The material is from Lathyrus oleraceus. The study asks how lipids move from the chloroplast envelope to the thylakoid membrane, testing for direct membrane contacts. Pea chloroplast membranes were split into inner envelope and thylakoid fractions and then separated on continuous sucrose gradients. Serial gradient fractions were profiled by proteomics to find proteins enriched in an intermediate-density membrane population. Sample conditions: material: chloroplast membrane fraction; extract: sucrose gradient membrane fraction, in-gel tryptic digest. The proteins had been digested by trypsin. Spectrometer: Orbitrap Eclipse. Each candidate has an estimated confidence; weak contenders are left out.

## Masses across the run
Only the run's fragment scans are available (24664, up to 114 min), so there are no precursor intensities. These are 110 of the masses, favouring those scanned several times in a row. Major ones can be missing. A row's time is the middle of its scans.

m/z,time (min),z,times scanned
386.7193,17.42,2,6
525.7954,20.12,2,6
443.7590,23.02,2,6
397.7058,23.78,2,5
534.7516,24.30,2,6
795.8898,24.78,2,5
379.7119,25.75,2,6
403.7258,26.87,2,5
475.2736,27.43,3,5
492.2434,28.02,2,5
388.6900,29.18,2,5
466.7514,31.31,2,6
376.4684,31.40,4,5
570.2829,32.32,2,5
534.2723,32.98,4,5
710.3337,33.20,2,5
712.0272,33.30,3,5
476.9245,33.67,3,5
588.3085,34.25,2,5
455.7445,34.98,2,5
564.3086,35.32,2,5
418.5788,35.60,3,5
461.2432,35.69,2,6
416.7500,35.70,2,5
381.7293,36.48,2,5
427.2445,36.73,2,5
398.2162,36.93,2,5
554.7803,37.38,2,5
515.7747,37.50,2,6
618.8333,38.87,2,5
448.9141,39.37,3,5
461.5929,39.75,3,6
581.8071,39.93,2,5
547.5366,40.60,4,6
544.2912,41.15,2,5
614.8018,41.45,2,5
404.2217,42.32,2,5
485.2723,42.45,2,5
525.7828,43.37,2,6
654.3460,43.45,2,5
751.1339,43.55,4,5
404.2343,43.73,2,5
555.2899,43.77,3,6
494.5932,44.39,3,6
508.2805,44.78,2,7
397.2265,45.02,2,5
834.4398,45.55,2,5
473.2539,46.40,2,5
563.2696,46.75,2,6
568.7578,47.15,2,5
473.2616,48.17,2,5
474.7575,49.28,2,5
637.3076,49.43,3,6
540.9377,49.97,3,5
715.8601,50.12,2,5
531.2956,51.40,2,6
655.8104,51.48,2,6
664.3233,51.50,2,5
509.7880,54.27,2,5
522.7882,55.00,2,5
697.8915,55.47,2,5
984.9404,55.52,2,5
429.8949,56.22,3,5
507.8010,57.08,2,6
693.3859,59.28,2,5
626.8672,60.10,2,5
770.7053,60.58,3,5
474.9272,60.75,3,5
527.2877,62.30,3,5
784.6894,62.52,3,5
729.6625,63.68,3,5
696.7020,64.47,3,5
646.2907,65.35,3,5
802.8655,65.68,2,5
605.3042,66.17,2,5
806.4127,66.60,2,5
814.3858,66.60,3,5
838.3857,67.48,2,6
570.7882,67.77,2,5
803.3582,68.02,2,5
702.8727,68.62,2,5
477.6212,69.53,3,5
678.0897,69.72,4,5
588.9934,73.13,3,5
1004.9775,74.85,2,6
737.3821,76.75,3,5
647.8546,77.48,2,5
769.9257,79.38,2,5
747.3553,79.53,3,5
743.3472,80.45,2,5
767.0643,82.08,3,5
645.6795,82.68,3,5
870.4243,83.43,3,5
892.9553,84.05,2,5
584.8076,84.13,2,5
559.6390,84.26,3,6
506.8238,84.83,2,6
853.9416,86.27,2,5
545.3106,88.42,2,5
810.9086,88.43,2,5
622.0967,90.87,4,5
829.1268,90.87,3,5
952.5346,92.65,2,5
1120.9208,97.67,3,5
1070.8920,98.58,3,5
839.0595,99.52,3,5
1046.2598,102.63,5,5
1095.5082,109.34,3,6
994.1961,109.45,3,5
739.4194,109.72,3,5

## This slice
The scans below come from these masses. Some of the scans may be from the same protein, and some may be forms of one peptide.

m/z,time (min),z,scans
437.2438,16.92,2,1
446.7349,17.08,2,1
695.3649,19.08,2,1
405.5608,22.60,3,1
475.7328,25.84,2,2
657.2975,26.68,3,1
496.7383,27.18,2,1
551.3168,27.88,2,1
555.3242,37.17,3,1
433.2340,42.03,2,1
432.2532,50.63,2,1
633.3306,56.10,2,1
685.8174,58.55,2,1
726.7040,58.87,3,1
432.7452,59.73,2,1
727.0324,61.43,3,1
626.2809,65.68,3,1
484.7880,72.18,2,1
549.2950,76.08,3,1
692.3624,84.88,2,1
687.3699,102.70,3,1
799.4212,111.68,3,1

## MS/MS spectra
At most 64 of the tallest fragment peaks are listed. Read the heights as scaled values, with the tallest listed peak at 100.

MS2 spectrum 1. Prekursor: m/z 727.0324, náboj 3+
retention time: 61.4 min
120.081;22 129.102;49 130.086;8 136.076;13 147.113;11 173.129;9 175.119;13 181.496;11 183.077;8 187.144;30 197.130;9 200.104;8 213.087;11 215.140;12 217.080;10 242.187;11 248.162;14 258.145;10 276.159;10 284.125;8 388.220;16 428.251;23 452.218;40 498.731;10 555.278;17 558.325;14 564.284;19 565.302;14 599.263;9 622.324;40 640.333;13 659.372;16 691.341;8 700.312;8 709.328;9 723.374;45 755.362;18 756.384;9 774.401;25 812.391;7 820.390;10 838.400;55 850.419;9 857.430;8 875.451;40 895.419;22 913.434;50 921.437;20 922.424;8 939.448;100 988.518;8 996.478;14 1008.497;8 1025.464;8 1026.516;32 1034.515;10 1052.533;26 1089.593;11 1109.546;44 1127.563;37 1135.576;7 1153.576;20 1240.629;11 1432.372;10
Best match: IKADPDN[Deamidated]GTITITDTGIGM[Oxidation]TK
Confidence in the match: almost certain
Other candidates: none
Explained peaks: y9 939.448 | y8 838.400 | b9 913.434 | y1-H2O 129.102 | y7 723.374 | b11-H2O 1109.546 | y4 452.218 | y6 622.324 | y9-CH4SO 875.451 | b11 1127.563 | b10 1026.516 | internal-TI-CO 187.144 | y10 1052.533 | y8-CH4SO 774.401 | b4 428.251 | b9-H2O 895.419 | y9-H2O 921.437 | y11 1153.576 | b11++ 564.284 | b7 755.362 | b11-H2O++ 555.278 | y4-CH4SO 388.220 | y7-CH4SO 659.372 | y6-CH4SO 558.325 | y2 248.162 | y5 565.302 | b6 640.333 | internal-TI 215.140 | y1 147.113 | internal-DP 213.087 | b2 242.187 | y8-H2O 820.390 | y10-H2O 1034.515 | internal-TI-H2O 197.130 | y9-NH3 922.424 | b10-H2O 1008.497 | y1-NH3 130.086 | internal-ADP 284.125 | b8 812.391 | y11-H2O 1135.576

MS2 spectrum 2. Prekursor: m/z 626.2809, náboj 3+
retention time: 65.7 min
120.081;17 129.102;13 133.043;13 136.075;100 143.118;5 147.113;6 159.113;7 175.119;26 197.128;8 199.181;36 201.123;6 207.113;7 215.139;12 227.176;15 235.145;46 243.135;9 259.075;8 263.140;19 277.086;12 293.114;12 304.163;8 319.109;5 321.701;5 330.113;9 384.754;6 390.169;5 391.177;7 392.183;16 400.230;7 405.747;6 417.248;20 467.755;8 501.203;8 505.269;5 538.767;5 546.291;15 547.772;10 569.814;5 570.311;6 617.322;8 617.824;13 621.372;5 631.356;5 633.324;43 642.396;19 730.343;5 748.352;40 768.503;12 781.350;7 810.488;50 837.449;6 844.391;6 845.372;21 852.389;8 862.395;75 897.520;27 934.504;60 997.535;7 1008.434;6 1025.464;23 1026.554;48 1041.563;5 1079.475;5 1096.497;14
Best match: VYEIEM[Oxidation]AYNDSELER
Confidence in the match: almost certain
Other candidates: none
Explained peaks: immonium Y 136.075 | y7 862.395 | a2 235.145 | y5 633.324 | y6 748.352 | y1 175.119 | y8 1025.464 | y7-NH3 845.372 | y3 417.248 | b2 263.140 | b3 392.183 | y4 546.291 | y9 1096.497 | internal-YE 293.114 | internal-EI-CO 215.139 | internal-EM[Oxidation] 277.086 | internal-EI 243.135 | b7 852.389 | internal-EM[Oxidation]-H2O 259.075 | y2 304.163 | b6 781.350 | y8-NH3 1008.434 | y7-H2O 844.391 | internal-IEM[Oxidation] 390.169 | y9-NH3 1079.475 | b4 505.269 | y6-H2O 730.343

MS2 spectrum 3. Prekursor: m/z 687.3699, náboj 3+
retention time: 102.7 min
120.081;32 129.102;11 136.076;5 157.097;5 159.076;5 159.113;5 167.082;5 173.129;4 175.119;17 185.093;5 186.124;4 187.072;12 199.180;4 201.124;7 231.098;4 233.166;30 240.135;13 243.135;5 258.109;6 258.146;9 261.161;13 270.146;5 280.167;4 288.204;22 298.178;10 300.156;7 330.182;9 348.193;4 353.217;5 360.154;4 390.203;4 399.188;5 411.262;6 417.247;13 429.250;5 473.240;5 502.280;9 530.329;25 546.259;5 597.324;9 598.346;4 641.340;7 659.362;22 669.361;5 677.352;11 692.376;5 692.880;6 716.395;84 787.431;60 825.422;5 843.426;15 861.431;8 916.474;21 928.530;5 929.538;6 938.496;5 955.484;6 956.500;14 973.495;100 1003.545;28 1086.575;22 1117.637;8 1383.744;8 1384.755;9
Best match: FLSVTEPSLLGEAGELEIR
Confidence in the match: almost certain
Other candidates: none
Explained peaks: y9 973.495 | y6 716.395 | y7 787.431 | immonium F 120.081 | a2 233.166 | y4 530.329 | y10 1086.575 | y2 288.204 | y8 916.474 | y1 175.119 | b8-H2O 843.426 | b9-H2O 956.500 | b2 261.161 | y3 417.247 | internal-GE 187.072 | b6 677.352 | internal-PSL 298.178 | y13 iso1 1384.755 | b3-H2O 330.182 | internal-PSLLGE 597.324 | y13 1383.744 | b8 861.431 | internal-LGE 300.156 | internal-LS 201.124 | internal-PSLL 411.262 | internal-GEA 258.109 | y13++ iso1 692.880 | y9-H2O 955.484 | b4-H2O 429.250 | internal-PS-CO 157.097 | internal-EL 243.135 | internal-GE-CO 159.076 | internal-PS 185.093 | internal-PS-H2O 167.082 | y13++ 692.376 | b3 348.193 | internal-PSL-H2O 280.167 | internal-TE 231.098 | internal-LS-CO 173.129

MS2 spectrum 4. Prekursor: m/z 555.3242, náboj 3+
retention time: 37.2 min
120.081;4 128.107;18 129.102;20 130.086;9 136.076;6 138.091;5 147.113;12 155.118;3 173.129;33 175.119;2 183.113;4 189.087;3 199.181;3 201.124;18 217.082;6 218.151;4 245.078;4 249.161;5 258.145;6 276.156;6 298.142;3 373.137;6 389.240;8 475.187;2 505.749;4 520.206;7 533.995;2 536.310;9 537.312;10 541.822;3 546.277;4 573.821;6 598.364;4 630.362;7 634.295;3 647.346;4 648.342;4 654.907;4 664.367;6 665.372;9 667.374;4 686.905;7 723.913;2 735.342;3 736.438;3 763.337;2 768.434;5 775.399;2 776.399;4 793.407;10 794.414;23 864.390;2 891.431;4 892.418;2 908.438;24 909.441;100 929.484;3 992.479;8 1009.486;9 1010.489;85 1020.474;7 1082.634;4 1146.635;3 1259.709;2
Best match: KYLLGTSM[Oxidation]ARPVIAK
Confidence in the match: almost certain
Other candidates: none
Explained peaks: y1-H2O 129.102 | y2-NH3 201.124 | y1 147.113 | y10-H2O++ 536.310 | y1-NH3 130.086 | y13++ 686.905 | y12++ 630.362 | y11++ 573.821 | immonium Y 136.076 | y14++ 768.434 | y2 218.151 | y13-CH4SO++ 654.907 | y12-CH4SO++ 598.364 | y11-CH4SO 1082.634 | b12++ 667.374 | y11-CH4SO++ 541.822 | y11 1146.635 | y14-CH4SO++ 736.438 | p-CH4SO+++ 533.995 | y12 1259.709 | b13++ 723.913
Probably mixed in: VTDEQFLEK, 2+, precursor 554.78. Ions: y2 276.156 | y3 389.240 | y5 664.367 | y6 793.407 | y7 908.438 | y8 1009.486

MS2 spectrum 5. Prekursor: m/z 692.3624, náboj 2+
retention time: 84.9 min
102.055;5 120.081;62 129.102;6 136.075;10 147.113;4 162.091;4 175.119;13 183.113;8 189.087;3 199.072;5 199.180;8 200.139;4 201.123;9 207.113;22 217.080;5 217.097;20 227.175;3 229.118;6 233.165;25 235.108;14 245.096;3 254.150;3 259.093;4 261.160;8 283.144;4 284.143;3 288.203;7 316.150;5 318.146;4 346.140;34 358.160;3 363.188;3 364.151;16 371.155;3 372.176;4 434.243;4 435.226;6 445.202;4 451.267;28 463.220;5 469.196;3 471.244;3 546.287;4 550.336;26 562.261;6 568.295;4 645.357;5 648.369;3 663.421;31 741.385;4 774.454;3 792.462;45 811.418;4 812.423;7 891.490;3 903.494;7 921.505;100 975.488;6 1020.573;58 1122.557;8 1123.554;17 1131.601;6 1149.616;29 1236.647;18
Best match: FSEVEELVYLR
Confidence in the match: almost certain
Other candidates: none
Explained peaks: y7 921.505 | immonium F 120.081 | y8 1020.573 | y6 792.462 | b3-H2O 346.140 | y5 663.421 | y9 1149.616 | y3 451.267 | y4 550.336 | a2 207.113 | b2-H2O 217.097 | y10 1236.647 | b3 364.151 | b2 235.108 | y1 175.119 | immonium Y 136.075 | internal-EV-CO 201.123 | y7-H2O 903.494 | y2 288.203 | y9-H2O 1131.601 | a4 435.226 | internal-EV 229.118 | immonium E 102.055 | internal-SE-H2O 199.072 | internal-SEV 316.150 | internal-SE 217.080 | b4 463.220 | internal-EE 259.093 | internal-EEL 372.176 | y3-NH3 434.243 | internal-EVE 358.160 | internal-VEEL 471.244 | internal-SE-CO 189.087 | y6-H2O 774.454

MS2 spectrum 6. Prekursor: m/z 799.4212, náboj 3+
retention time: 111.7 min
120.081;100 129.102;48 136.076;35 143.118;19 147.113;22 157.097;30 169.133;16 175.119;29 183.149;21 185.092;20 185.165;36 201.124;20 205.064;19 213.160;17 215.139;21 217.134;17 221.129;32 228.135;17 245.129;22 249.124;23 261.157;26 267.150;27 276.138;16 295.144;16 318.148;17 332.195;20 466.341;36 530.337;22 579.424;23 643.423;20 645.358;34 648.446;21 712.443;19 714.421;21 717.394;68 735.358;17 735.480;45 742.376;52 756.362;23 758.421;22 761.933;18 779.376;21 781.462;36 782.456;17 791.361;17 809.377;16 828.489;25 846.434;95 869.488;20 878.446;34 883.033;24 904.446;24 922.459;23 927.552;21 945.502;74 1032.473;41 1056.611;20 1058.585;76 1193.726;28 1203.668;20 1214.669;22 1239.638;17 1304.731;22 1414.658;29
Best match: FTTTGTEALLM[Oxidation]GVLVEGTNLANK
Confidence in the match: almost certain
Other candidates: none
Explained peaks: immonium F 120.081 | y8 846.434 | y10 1058.585 | y9 945.502 | y7 717.394 | y1-H2O 129.102 | a2 221.129 | y2 261.157 | b9-H2O 904.446 | b2 249.124 | b9 922.459 | y12 1214.669 | y1 147.113 | y3 332.195 | internal-LM[Oxidation]G 318.148 | b8-H2O 791.361 | b8 809.377

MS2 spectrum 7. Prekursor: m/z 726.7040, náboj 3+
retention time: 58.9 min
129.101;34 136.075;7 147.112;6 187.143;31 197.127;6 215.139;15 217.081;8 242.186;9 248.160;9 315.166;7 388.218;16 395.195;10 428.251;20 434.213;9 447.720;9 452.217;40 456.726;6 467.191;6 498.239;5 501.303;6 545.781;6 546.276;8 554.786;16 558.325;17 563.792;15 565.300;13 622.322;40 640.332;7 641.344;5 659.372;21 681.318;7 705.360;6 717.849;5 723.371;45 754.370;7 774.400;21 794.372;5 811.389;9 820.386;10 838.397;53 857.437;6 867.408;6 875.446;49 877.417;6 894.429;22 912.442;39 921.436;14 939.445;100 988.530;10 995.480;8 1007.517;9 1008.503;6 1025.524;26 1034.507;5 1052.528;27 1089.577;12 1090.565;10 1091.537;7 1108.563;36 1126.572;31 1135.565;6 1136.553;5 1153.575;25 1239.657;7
Relative to scan 1, this peptide measures about 0.99 Da lighter. Recurring here: scan 1's y4, y5, y6, y7, y8, y9, y10 and y11. Moved by the same mass: that scan's b7 to 754.370, b8 to 811.389, b9 to 912.442, b10 to 1025.524, b11 to 1126.572.
Best match: IKADPDNGTITITDTGIGM[Oxidation]TK
Confidence in the match: almost certain
Other candidates: none
Explained peaks: y9 939.445 | y8 838.397 | y9-CH4SO 875.446 | y7 723.371 | y6 622.322 | y4 452.217 | b9 912.442 | b11-H2O 1108.563 | y1-H2O 129.101 | internal-TI-CO 187.143 | b11 1126.572 | y10 1052.528 | b10 1025.524 | y11 1153.575 | b9-H2O 894.429 | y8-CH4SO 774.400 | y7-CH4SO 659.372 | b4 428.251 | y6-CH4SO 558.325 | b11-H2O++ 554.786 | y4-CH4SO 388.218 | b11++ 563.792 | internal-TI 215.139 | y9-H2O 921.436 | y5 565.300 | y11-CH4SO 1089.577 | y3 395.195 | y8-H2O 820.386 | y10-CH4SO 988.530 | b9-H2O++ 447.720 | b2 242.186 | b8 811.389 | y2 248.160 | b10-H2O 1007.517 | internal-TD 217.081 | b12 1239.657 | b7 754.370 | b6 640.332 | internal-KAD 315.166 | internal-TI-H2O 197.127 | b9++ 456.726 | y7-H2O 705.360 | b10-NH3 1008.503 | y1 147.112 | y5-CH4SO 501.303 | y11-H2O 1135.565 | y17-NH3++ 867.408 | b8-NH3 794.372 | y11-NH3 1136.553

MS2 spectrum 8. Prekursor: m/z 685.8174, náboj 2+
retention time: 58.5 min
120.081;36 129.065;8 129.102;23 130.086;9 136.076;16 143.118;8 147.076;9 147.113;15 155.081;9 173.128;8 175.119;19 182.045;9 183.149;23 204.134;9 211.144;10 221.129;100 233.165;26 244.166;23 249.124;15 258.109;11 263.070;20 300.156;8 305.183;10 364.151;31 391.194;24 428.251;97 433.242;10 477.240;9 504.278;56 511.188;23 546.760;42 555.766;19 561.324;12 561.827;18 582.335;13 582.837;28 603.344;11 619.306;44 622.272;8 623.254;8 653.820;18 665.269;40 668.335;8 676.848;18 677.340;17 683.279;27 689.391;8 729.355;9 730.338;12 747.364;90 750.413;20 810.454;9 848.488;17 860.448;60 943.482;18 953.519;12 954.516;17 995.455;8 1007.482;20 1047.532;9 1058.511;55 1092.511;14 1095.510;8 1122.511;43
Best match: TFDM[Oxidation]IQDLSER
Confidence in the match: almost certain
Other candidates: none
Explained peaks: a2 221.129 | y6 747.364 | y7 860.448 | y4 504.278 | y9-CH4SO 1058.511 | y5 619.306 | y9 1122.511 | immonium F 120.081 | b3 364.151 | y3 391.194 | b4 511.188 | internal-DM[Oxidation] 263.070 | y8 1007.482 | y1 175.119 | y8-CH4SO 943.482 | p-CH4SO++ 653.820 | b2 249.124 | y6-NH3 730.338 | y6-H2O 729.355
Probably mixed in: SSTAEGIPEKTDSKDDNLVFVAGATGK, 4+, precursor 685.09. Ions: y1 147.113 | y2 204.134 | y3 305.183 | y5 433.242 | y7 603.344 | y8 750.413

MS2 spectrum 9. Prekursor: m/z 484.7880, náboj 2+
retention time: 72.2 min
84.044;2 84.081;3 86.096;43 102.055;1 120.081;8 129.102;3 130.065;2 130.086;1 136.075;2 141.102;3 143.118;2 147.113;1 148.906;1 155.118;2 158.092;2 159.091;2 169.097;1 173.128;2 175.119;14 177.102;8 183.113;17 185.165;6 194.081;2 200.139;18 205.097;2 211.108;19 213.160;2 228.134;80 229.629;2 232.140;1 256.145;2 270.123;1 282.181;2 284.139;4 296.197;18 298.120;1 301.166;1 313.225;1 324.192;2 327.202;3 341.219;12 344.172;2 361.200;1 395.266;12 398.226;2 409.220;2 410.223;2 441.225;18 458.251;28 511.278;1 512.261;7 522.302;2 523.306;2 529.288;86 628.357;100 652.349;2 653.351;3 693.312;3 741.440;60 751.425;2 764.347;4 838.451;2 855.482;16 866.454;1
Best match: LNIVAPWR
Confidence in the match: almost certain
Other candidates: none
Explained peaks: y5 628.357 | y4 529.288 | b2 228.134 | y6 741.440 | immonium L/I 86.096 | y3 458.251 | b2-NH3 211.108 | a2 200.139 | y3-NH3 441.225 | y7 855.482 | y1 175.119 | b3 341.219 | y4-NH3 512.261 | internal-IV-CO 185.165 | internal-PW 284.139 | internal-AP-CO 141.102 | internal-NIV 327.202 | internal-IV 213.160 | immonium W 159.091 | y2-NH3 344.172 | y7-NH3 838.451 | internal-PW-CO 256.145 | b3-NH3 324.192 | y1-NH3 158.092 | y2 361.200 | internal-AP 169.097 | a3 313.225 | y4-H2O 511.278

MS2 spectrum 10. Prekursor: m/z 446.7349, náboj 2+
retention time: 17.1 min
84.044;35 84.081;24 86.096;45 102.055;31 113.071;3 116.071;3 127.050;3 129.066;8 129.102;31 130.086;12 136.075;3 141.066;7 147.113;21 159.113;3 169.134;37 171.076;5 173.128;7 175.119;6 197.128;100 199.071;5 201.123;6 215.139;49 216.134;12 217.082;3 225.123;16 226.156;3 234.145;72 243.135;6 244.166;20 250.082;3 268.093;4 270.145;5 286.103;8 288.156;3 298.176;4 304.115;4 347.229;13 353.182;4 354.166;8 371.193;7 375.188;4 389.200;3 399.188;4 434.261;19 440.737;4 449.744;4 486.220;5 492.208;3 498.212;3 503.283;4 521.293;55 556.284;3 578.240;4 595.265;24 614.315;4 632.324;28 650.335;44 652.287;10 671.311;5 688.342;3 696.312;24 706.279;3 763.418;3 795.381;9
Best match: ELESSISK
Confidence in the match: almost certain
Other candidates: none
Explained peaks: y2 234.145 | y5 521.293 | a2 215.139 | immonium L/I 86.096 | y6 650.335 | immonium E-H2O 84.044 | y1-H2O 129.102 | a1 102.055 | y6-H2O 632.324 | immonium K-NH3 84.081 | y1 147.113 | y4 434.261 | b2-H2O 225.123 | y3 347.229 | y1-NH3 130.086 | y2-H2O 216.134 | b3-H2O 354.166 | internal-ESS-H2O 286.103 | internal-SI-CO 173.128 | internal-SI 201.123 | b2 243.135 | internal-SSI-H2O 270.145 | internal-ES-H2O 199.071 | y5-H2O 503.283 | internal-ESS 304.115 | internal-SSIS 375.188 | y7 763.418 | internal-SSI 288.156 | internal-ES 217.082

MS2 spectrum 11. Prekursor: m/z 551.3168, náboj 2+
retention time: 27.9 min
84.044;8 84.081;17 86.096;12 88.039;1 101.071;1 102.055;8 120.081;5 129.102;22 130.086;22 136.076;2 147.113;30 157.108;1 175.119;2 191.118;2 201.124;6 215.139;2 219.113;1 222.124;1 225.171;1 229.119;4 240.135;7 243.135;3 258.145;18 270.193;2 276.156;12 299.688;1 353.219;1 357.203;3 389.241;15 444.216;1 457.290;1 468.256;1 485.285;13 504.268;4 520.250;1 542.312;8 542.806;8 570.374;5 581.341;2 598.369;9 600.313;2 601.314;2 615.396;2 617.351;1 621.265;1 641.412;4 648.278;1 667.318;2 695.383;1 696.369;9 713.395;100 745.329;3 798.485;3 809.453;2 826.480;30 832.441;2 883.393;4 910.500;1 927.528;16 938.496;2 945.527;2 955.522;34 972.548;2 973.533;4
Best match: RLSQLDLEK
Confidence in the match: almost certain
Other candidates: none
Explained peaks: b6 713.395 | b8 955.522 | y1 147.113 | b7 826.480 | y1-H2O 129.102 | y1-NH3 130.086 | y2-H2O 258.145 | immonium K-NH3 84.081 | a8 927.528 | y3 389.241 | b4 485.285 | immonium L/I 86.096 | y2 276.156 | b6-NH3 696.369 | b5 598.369 | immonium E-H2O 84.044 | p-NH3++ 542.806 | immonium E 102.055 | p-H2O++ 542.312 | internal-LS 201.124 | a5 570.374 | internal-LD 229.119 | y4 504.268 | b6++ 357.203 | a7 798.485 | internal-LE 243.135 | b8-NH3 938.496 | b7-NH3 809.453 | b2 270.193 | y7 832.441 | b5-NH3 581.341 | internal-LE-CO 215.139 | y8 945.527 | y5 617.351 | a4 457.290 | b4-NH3 468.256 | immonium Q 101.071 | b5++ 299.688 | b6-H2O 695.383 | immonium D 88.039

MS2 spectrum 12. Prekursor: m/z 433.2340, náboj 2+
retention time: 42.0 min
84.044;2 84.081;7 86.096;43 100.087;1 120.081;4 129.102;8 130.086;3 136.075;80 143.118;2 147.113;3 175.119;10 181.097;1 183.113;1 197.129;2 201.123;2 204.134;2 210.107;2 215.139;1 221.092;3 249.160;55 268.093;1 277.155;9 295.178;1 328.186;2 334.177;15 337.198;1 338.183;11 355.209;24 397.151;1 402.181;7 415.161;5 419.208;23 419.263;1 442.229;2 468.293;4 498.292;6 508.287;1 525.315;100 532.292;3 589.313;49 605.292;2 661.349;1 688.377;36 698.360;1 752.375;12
Best match: LYGLPM[Oxidation]R
Confidence in the match: almost certain
Other candidates: none
Explained peaks: y5-CH4SO 525.315 | immonium Y 136.075 | a2 249.160 | y5 589.313 | immonium L/I 86.096 | y6-CH4SO 688.377 | y3-CH4SO 355.209 | y3 419.208 | b3 334.177 | y6 752.375 | y1 175.119 | b2 277.155 | y3-NH3 402.181 | y4-CH4SO 468.293 | internal-YG 221.092 | y4 532.292

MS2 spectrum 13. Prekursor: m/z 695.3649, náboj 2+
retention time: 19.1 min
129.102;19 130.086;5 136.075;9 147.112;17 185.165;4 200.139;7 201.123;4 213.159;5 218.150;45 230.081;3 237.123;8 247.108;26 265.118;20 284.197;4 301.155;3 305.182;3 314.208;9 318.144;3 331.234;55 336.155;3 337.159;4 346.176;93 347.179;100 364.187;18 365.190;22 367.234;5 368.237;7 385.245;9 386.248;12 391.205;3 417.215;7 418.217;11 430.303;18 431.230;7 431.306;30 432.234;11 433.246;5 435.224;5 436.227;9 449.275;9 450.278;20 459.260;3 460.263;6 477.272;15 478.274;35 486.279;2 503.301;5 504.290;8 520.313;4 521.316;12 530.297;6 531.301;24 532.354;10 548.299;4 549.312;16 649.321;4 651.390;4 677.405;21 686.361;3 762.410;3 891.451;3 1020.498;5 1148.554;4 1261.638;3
Best match: KLQEELTN[Deamidated]GASAK
Confidence in the match: highly likely
Other candidates: none
Explained peaks: y2 218.150 | y1 147.112 | y2-H2O 200.139 | y1-NH3 130.086 | y5 433.246 | y10 1020.498 | y11 1148.554 | y2-NH3 201.123 | y7 649.321 | y12 1261.638 | p-H2O++ 686.361 | y9 891.451 | y3 305.182 | y8 762.410

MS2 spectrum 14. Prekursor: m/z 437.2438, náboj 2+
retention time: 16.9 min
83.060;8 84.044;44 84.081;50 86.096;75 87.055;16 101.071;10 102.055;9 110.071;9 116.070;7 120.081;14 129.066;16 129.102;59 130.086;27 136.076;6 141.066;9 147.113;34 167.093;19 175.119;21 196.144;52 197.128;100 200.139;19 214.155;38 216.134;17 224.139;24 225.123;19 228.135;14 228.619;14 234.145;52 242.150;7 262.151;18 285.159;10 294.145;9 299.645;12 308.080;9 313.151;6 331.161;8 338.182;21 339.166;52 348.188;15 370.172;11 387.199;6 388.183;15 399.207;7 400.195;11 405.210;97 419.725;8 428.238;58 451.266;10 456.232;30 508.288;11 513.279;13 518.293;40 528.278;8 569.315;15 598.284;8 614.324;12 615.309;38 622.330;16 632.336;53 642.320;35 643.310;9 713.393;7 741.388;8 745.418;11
Best match: QLNLGNSK
Confidence in the match: almost certain
Other candidates: none
Explained peaks: y4 405.210 | immonium L/I 86.096 | y1-H2O 129.102 | p-H2O++ 428.238 | y6 632.336 | b3-NH3 339.166 | y2 234.145 | immonium K-NH3 84.081 | immonium Q-NH3 84.044 | y5 518.293 | y6-NH3 615.309 | a2 214.155 | y1 147.113 | y1-NH3 130.086 | b2-H2O 224.139 | b3-H2O 338.182 | internal-LN-CO 200.139 | b2-NH3 225.123 | y2-H2O 216.134 | b6-H2O 622.330 | immonium N 87.055 | y3 348.188 | y4-NH3 388.183 | internal-LN 228.135 | y6-H2O 614.324 | b5-H2O 508.288 | y7 745.418 | a1 101.071 | b4-H2O 451.266 | y3-NH3 331.161 | b2 242.150 | y4-H2O 387.199

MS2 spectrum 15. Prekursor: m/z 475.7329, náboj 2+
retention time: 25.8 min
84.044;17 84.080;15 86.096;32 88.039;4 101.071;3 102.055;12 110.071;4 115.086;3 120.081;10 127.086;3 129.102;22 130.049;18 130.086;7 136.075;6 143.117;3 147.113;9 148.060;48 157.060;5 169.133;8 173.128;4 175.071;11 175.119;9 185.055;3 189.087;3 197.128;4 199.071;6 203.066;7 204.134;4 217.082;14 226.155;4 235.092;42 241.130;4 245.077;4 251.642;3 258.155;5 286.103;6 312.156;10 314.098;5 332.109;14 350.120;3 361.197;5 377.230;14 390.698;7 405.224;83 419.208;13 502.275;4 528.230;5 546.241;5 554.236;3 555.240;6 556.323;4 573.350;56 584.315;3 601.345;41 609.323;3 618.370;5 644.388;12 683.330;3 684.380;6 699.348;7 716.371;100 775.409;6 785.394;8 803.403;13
Best match: RTFPVDSE
Confidence in the match: almost certain
Other candidates: none
Explained peaks: b6 716.371 | b3 405.224 | a5 573.350 | y1 148.060 | y2 235.092 | b5 601.345 | y1-H2O 130.049 | immonium E-H2O 84.044 | y2-H2O 217.082 | a3 377.230 | y3-H2O 332.109 | b7 803.403 | immonium E 102.055 | internal-DS-CO 175.071 | immonium F 120.081 | internal-PVD 312.156 | internal-PV-CO 169.133 | b7-H2O 785.394 | internal-DS 203.066 | b6-NH3 699.348 | a7 775.409 | y5-H2O 528.230 | b2 258.155 | y5 546.241 | internal-PV 197.128 | immonium D 88.039 | b4 502.275 | b2-NH3 241.130 | internal-DS-H2O 185.055 | b4++ 251.642 | y3 350.120 | b5-NH3 584.315

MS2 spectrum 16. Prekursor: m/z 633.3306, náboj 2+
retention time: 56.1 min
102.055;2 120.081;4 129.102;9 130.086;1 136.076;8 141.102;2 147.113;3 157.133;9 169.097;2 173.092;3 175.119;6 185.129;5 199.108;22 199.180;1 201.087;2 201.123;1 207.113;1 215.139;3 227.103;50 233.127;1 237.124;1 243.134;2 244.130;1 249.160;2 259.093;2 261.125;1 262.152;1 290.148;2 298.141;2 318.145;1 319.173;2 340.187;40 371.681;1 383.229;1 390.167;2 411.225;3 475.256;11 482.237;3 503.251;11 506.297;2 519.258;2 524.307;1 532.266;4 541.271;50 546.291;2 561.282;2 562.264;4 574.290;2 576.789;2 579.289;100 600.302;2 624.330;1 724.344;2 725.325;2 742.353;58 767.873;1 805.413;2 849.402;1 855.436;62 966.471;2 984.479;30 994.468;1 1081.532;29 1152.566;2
Best match: IAPELYPYGSR
Confidence in the match: almost certain
Other candidates: none
Explained peaks: y5 579.289 | y7 855.436 | y6 742.353 | y9++ 541.271 | internal-PE 227.103 | internal-PEL 340.187 | y8 984.479 | y9 1081.532 | internal-PE-CO 199.108 | internal-PELY 503.251 | a2 157.133 | immonium Y 136.076 | y1 175.119 | b2 185.129 | y9-H2O++ 532.266 | y5-NH3 562.264 | b4 411.225 | y4 482.237 | internal-EL-CO 215.139 | y5++ 290.148 | y3 319.173 | y10++ 576.789 | y8-H2O 966.471 | internal-EL 243.134 | y10 1152.566 | internal-APE 298.141 | y5-H2O 561.282 | y6-NH3 725.325 | immonium E 102.055 | internal-AP-CO 141.102 | internal-AP 169.097 | b5-H2O 506.297 | internal-PELYP 600.302 | y6-H2O 724.344 | internal-YP-CO 233.127 | y6++ 371.681 | internal-YP 261.125 | y2 262.152 | p-H2O++ 624.330 | internal-PYG 318.145 | a4 383.229 | b5 524.307

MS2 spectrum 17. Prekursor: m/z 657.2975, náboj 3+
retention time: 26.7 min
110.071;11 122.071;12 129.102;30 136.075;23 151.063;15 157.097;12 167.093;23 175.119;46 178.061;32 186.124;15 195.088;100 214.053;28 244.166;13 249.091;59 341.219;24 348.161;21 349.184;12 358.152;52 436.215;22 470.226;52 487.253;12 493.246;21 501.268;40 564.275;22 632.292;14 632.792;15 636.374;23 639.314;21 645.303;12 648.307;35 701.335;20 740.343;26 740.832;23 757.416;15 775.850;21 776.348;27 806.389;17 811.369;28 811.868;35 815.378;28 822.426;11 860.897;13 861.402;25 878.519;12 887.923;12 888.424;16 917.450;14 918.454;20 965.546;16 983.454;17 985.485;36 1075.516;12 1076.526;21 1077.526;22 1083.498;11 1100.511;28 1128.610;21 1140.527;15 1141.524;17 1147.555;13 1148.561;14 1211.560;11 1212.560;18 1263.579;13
Best match: TM[Oxidation]VAASEYDGLNHQSSSR selected as M+1
Confidence in the match: almost certain
Other candidates: none
Explained peaks: b2 249.091 | y1 175.119 | y9 985.485 | y15++ iso1 811.868 | y7 815.378 | y15++ 811.369 | y10 1100.511 | y14++ iso1 776.348 | y16++ iso1 861.402 | immonium Y 136.075 | y4 436.215 | y5 564.275 | y9++ 493.246 | y14++ 775.850 | b3 348.161 | y6 701.335 | y11++ iso1 632.792 | y11++ 632.292 | y11 1263.579 | y16++ 860.897 | y3 349.184 | y10-NH3 1083.498 | immonium H 110.071

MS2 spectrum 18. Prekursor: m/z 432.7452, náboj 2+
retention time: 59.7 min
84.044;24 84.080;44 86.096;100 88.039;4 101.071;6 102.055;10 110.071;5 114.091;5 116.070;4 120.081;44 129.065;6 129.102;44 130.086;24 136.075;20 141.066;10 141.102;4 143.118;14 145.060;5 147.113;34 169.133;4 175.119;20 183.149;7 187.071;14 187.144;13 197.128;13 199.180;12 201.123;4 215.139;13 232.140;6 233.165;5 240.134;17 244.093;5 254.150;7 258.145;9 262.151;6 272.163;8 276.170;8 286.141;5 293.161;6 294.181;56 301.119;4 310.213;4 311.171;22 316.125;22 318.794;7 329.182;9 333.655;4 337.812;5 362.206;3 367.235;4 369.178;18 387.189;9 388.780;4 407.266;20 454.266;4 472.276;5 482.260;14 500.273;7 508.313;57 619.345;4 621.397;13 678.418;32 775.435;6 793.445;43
Best match: AN[Deamidated]GITLFK
Confidence in the match: almost certain
Other candidates: none
Explained peaks: immonium L/I 86.096 | y4 508.313 | y2 294.181 | immonium K-NH3 84.080 | y1-H2O 129.102 | immonium F 120.081 | y7 793.445 | y1 147.113 | y6 678.418 | y1-NH3 130.086 | y3 407.266 | b2 187.071 | internal-IT 215.139 | internal-IT-CO 187.144 | y5 621.397 | internal-IT-H2O 197.128 | internal-N[Deamidated]GIT 387.189 | internal-GIT 272.163 | y2-H2O 276.170 | internal-GIT-H2O 254.150 | y7-H2O 775.435 | internal-N[Deamidated]GI 286.141 | b3 244.093 | internal-TLF 362.206

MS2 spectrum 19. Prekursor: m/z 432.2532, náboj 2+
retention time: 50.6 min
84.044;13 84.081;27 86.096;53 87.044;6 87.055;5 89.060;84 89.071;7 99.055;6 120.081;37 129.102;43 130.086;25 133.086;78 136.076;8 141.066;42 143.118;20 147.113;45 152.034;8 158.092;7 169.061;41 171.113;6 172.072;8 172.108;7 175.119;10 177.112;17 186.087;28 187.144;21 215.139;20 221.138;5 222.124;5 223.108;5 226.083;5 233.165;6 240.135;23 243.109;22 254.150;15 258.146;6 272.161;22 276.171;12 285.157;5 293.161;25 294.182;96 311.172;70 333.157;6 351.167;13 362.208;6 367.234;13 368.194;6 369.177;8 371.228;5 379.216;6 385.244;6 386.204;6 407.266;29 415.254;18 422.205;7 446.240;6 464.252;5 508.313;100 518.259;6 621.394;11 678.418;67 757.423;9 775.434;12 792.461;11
Relative to scan 18, the neutral mass is about 0.98 Da lighter. Recurring here: scan 18's y1, y2, y3, y4, y5 and y6. Shifted by that mass: that scan's b2 to 186.087, b3 to 243.109, y7 to 792.461.
Best match: ANGITLFK
Confidence in the match: almost certain
Other candidates: none
Explained peaks: y4 508.313 | y2 294.182 | y6 678.418 | immonium L/I 86.096 | y1 147.113 | y1-H2O 129.102 | b2-NH3 169.061 | immonium F 120.081 | y3 407.266 | b2 186.087 | immonium K-NH3 84.081 | y1-NH3 130.086 | b3 243.109 | internal-GIT 272.161 | internal-IT-CO 187.144 | internal-GI-CO 143.118 | internal-IT 215.139 | internal-GIT-H2O 254.150 | y2-H2O 276.171 | y7-NH3 775.434 | y7 792.461 | y5 621.394 | internal-NG 172.072 | a2 158.092 | internal-TLF 362.208 | internal-GI 171.113 | internal-GITL 385.244 | internal-NGIT 386.204 | b3-NH3 226.083 | immonium N 87.055 | internal-NGI 285.157

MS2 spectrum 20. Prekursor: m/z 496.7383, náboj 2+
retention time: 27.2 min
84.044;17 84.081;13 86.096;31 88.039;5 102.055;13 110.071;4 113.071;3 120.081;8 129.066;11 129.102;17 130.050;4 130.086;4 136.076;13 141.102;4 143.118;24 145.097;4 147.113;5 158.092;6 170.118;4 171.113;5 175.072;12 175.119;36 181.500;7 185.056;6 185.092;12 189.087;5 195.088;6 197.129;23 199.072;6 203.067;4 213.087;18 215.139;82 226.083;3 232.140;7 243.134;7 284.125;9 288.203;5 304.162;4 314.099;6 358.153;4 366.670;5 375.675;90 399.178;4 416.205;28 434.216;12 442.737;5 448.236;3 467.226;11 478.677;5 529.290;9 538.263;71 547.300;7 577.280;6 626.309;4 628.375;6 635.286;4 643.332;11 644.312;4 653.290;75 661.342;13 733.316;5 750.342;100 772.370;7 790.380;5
Best match: EIPDAYER
Confidence in the match: almost certain
Other candidates: none
Explained peaks: y6 750.342 | y6++ 375.675 | a2 215.139 | y5 653.290 | y4 538.263 | y1 175.119 | immonium L/I 86.096 | internal-PD 213.087 | immonium E-H2O 84.044 | immonium Y 136.076 | a1 102.055 | internal-PD-CO 185.092 | y3 467.226 | internal-PDA 284.125 | b2 243.134 | y1-NH3 158.092 | y6-NH3 733.316 | y6-H2O++ 366.670 | immonium D 88.039 | y2 304.162

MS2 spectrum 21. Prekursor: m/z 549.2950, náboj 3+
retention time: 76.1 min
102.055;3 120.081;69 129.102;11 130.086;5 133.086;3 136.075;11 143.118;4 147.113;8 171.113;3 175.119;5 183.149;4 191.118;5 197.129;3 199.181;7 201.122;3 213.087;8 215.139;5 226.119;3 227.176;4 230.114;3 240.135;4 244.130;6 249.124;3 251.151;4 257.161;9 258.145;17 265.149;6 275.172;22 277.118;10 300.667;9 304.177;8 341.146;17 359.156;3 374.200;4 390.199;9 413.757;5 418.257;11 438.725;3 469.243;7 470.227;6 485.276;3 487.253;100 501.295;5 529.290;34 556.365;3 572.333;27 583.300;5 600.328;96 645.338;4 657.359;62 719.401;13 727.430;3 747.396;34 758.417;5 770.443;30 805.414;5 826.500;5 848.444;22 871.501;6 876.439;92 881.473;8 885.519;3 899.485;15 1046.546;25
Best match: RFPQAFEIGLPDQK
Confidence in the match: almost certain
Other candidates: none
Explained peaks: y4 487.253 | b5 600.328 | b7 876.439 | immonium F 120.081 | y6 657.359 | b6 747.396 | b4 529.290 | y7 770.443 | a5 572.333 | b9 1046.546 | y2 275.172 | a7 848.444 | internal-PDQ 341.146 | y2-NH3 258.145 | y8 899.485 | a6 719.401 | y1-H2O 129.102 | internal-FE 277.118 | b5++ 300.667 | y2-H2O 257.161 | y3 390.199 | b2 304.177 | y8-H2O 881.473 | internal-PD 213.087 | y1 147.113 | y4-H2O 469.243 | b4++ 265.149 | y4-NH3 470.227 | y4++ 244.130 | y1-NH3 130.086 | b5-NH3 583.300 | a4 501.295 | b6++ 374.200 | internal-IG-CO 143.118 | internal-FE-CO 249.124 | immonium E 102.055 | b7++ 438.725 | internal-PQ 226.119 | internal-IG 171.113

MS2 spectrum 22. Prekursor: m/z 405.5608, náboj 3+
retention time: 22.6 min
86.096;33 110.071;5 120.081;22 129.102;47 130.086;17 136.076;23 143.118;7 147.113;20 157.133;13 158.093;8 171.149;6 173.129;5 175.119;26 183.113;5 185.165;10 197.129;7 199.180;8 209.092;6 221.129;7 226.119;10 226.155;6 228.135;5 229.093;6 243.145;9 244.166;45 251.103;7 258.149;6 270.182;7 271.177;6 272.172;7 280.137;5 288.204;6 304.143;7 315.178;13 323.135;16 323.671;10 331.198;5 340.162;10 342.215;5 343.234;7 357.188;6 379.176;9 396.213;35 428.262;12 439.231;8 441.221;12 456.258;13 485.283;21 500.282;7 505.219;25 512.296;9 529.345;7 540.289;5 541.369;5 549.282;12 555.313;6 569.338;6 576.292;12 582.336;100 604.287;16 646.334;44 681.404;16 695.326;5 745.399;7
Best match: INNKVPGLGM[Oxidation]R
Confidence in the match: almost certain
Other candidates: none
Explained peaks: y6-CH4SO 582.336 | y6 646.334 | immonium L/I 86.096 | y1 175.119 | y5-CH4SO 485.283 | y7-CH4SO 681.404 | y3-CH4SO 315.178 | y5 549.282 | y4-CH4SO 428.262 | y6++ 323.671 | y3 379.176 | y1-NH3 158.093 | y7 745.399 | b5 569.338 | b2 228.135
Probably mixed in: RM[Oxidation]SNVAVVVPK, 3+, precursor 405.90. Ions: y1 147.113 | y2 244.166 | b2 304.143 | y3 343.234 | b4 505.219 | y5 541.369 | b5 604.287

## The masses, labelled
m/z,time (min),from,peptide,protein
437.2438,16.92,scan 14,QLNLGNSK,Protein chup1 (A0A9D4YBM3)
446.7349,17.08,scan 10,ELESSISK,Clp R domain-containing protein (A0A9D4YIS2)
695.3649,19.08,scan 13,KLQEELTN[Deamidated]GASAK,Protein chup1 (A0A9D4YBM3)
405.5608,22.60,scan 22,INNKVPGLGM[Oxidation]R,a variant or close relative of Glucose-6-phosphate 1-dehydrogenase (A0A9D4Y6P6)
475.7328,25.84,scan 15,RTFPVDSE,AAA+ ATPase domain-containing protein (A0A9D4WPM2)
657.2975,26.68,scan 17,TM[Oxidation]VAASEYDGLNHQSSSR selected as M+1,AAA+ ATPase domain-containing protein (A0A9D4WPM2)
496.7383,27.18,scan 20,EIPDAYER,Glucose-6-phosphate 1-dehydrogenase (A0A9D4Y6P6)
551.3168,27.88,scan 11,RLSQLDLEK,AAA+ ATPase domain-containing protein (A0A9D4WPM2)
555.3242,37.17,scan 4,KYLLGTSM[Oxidation]ARPVIAK,argininosuccinate synthase (A0A9D4XBQ5)
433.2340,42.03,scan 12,LYGLPM[Oxidation]R,argininosuccinate synthase (A0A9D4XBQ5)
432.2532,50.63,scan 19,ANGITLFK,Clp R domain-containing protein (A0A9D4YIS2)
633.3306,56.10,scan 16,IAPELYPYGSR,a variant or close relative of Glucose-6-phosphate 1-dehydrogenase (A0A9D4Y6P6)
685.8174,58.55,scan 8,TFDM[Oxidation]IQDLSER,Histidine kinase/HSP90-like ATPase domain-containing protein (A0A9D4YFN9)
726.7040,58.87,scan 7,IKADPDNGTITITDTGIGM[Oxidation]TK,Histidine kinase/HSP90-like ATPase domain-containing protein (A0A9D4YFN9)
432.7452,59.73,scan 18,AN[Deamidated]GITLFK,Clp R domain-containing protein (A0A9D4YIS2)
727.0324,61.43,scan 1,IKADPDN[Deamidated]GTITITDTGIGM[Oxidation]TK,Histidine kinase/HSP90-like ATPase domain-containing protein (A0A9D4YFN9)
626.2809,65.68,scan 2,VYEIEM[Oxidation]AYNDSELER,Protein chup1 (A0A9D4YBM3)
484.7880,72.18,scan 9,LNIVAPWR,argininosuccinate synthase (A0A9D4XBQ5)
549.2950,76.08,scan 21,RFPQAFEIGLPDQK,AAA+ ATPase domain-containing protein (A0A9D4WPM2)
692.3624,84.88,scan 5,FSEVEELVYLR,Protein chup1 (A0A9D4YBM3)
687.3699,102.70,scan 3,FLSVTEPSLLGEAGELEIR,Histidine kinase/HSP90-like ATPase domain-containing protein (A0A9D4YFN9)
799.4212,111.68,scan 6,FTTTGTEALLM[Oxidation]GVLVEGTNLANK,Clp R domain-containing protein (A0A9D4YIS2)

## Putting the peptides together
- Scans 1, 3, 7 and 8: 3 peptides of Histidine kinase/HSP90-like ATPase domain-containing protein (KIW84_022757, A0A9D4YFN9). These scans cover residues 127-166 and 472-482 of its 795 residues.
- Scans 2, 5, 13 and 14: 4 peptides of Protein chup1 (KIW84_022918, A0A9D4YBM3). These scans cover residues 20-27, 118-132, 194-206 and 341-351 of its 988 residues.
- Scans 4, 9 and 12: 3 peptides of argininosuccinate synthase (KIW84_042023, A0A9D4XBQ5). These scans cover residues 164-178, 217-224 and 463-469 of its 478 residues.
- Scans 6, 10, 18 and 19: 3 peptides of Clp R domain-containing protein (KIW84_025271, A0A9D4YIS2). These scans cover residues 106-128, 132-139 and 220-227 of its 233 residues.
- Scans 11, 15, 17 and 21: 4 peptides of AAA+ ATPase domain-containing protein (KIW84_052307, A0A9D4WPM2). These scans cover residues 243-256, 322-330 and 337-362 of its 362 residues.
- Scans 16, 20 and 22: 3 peptides of Glucose-6-phosphate 1-dehydrogenase (KIW84_035667, A0A9D4Y6P6) or of its close relatives.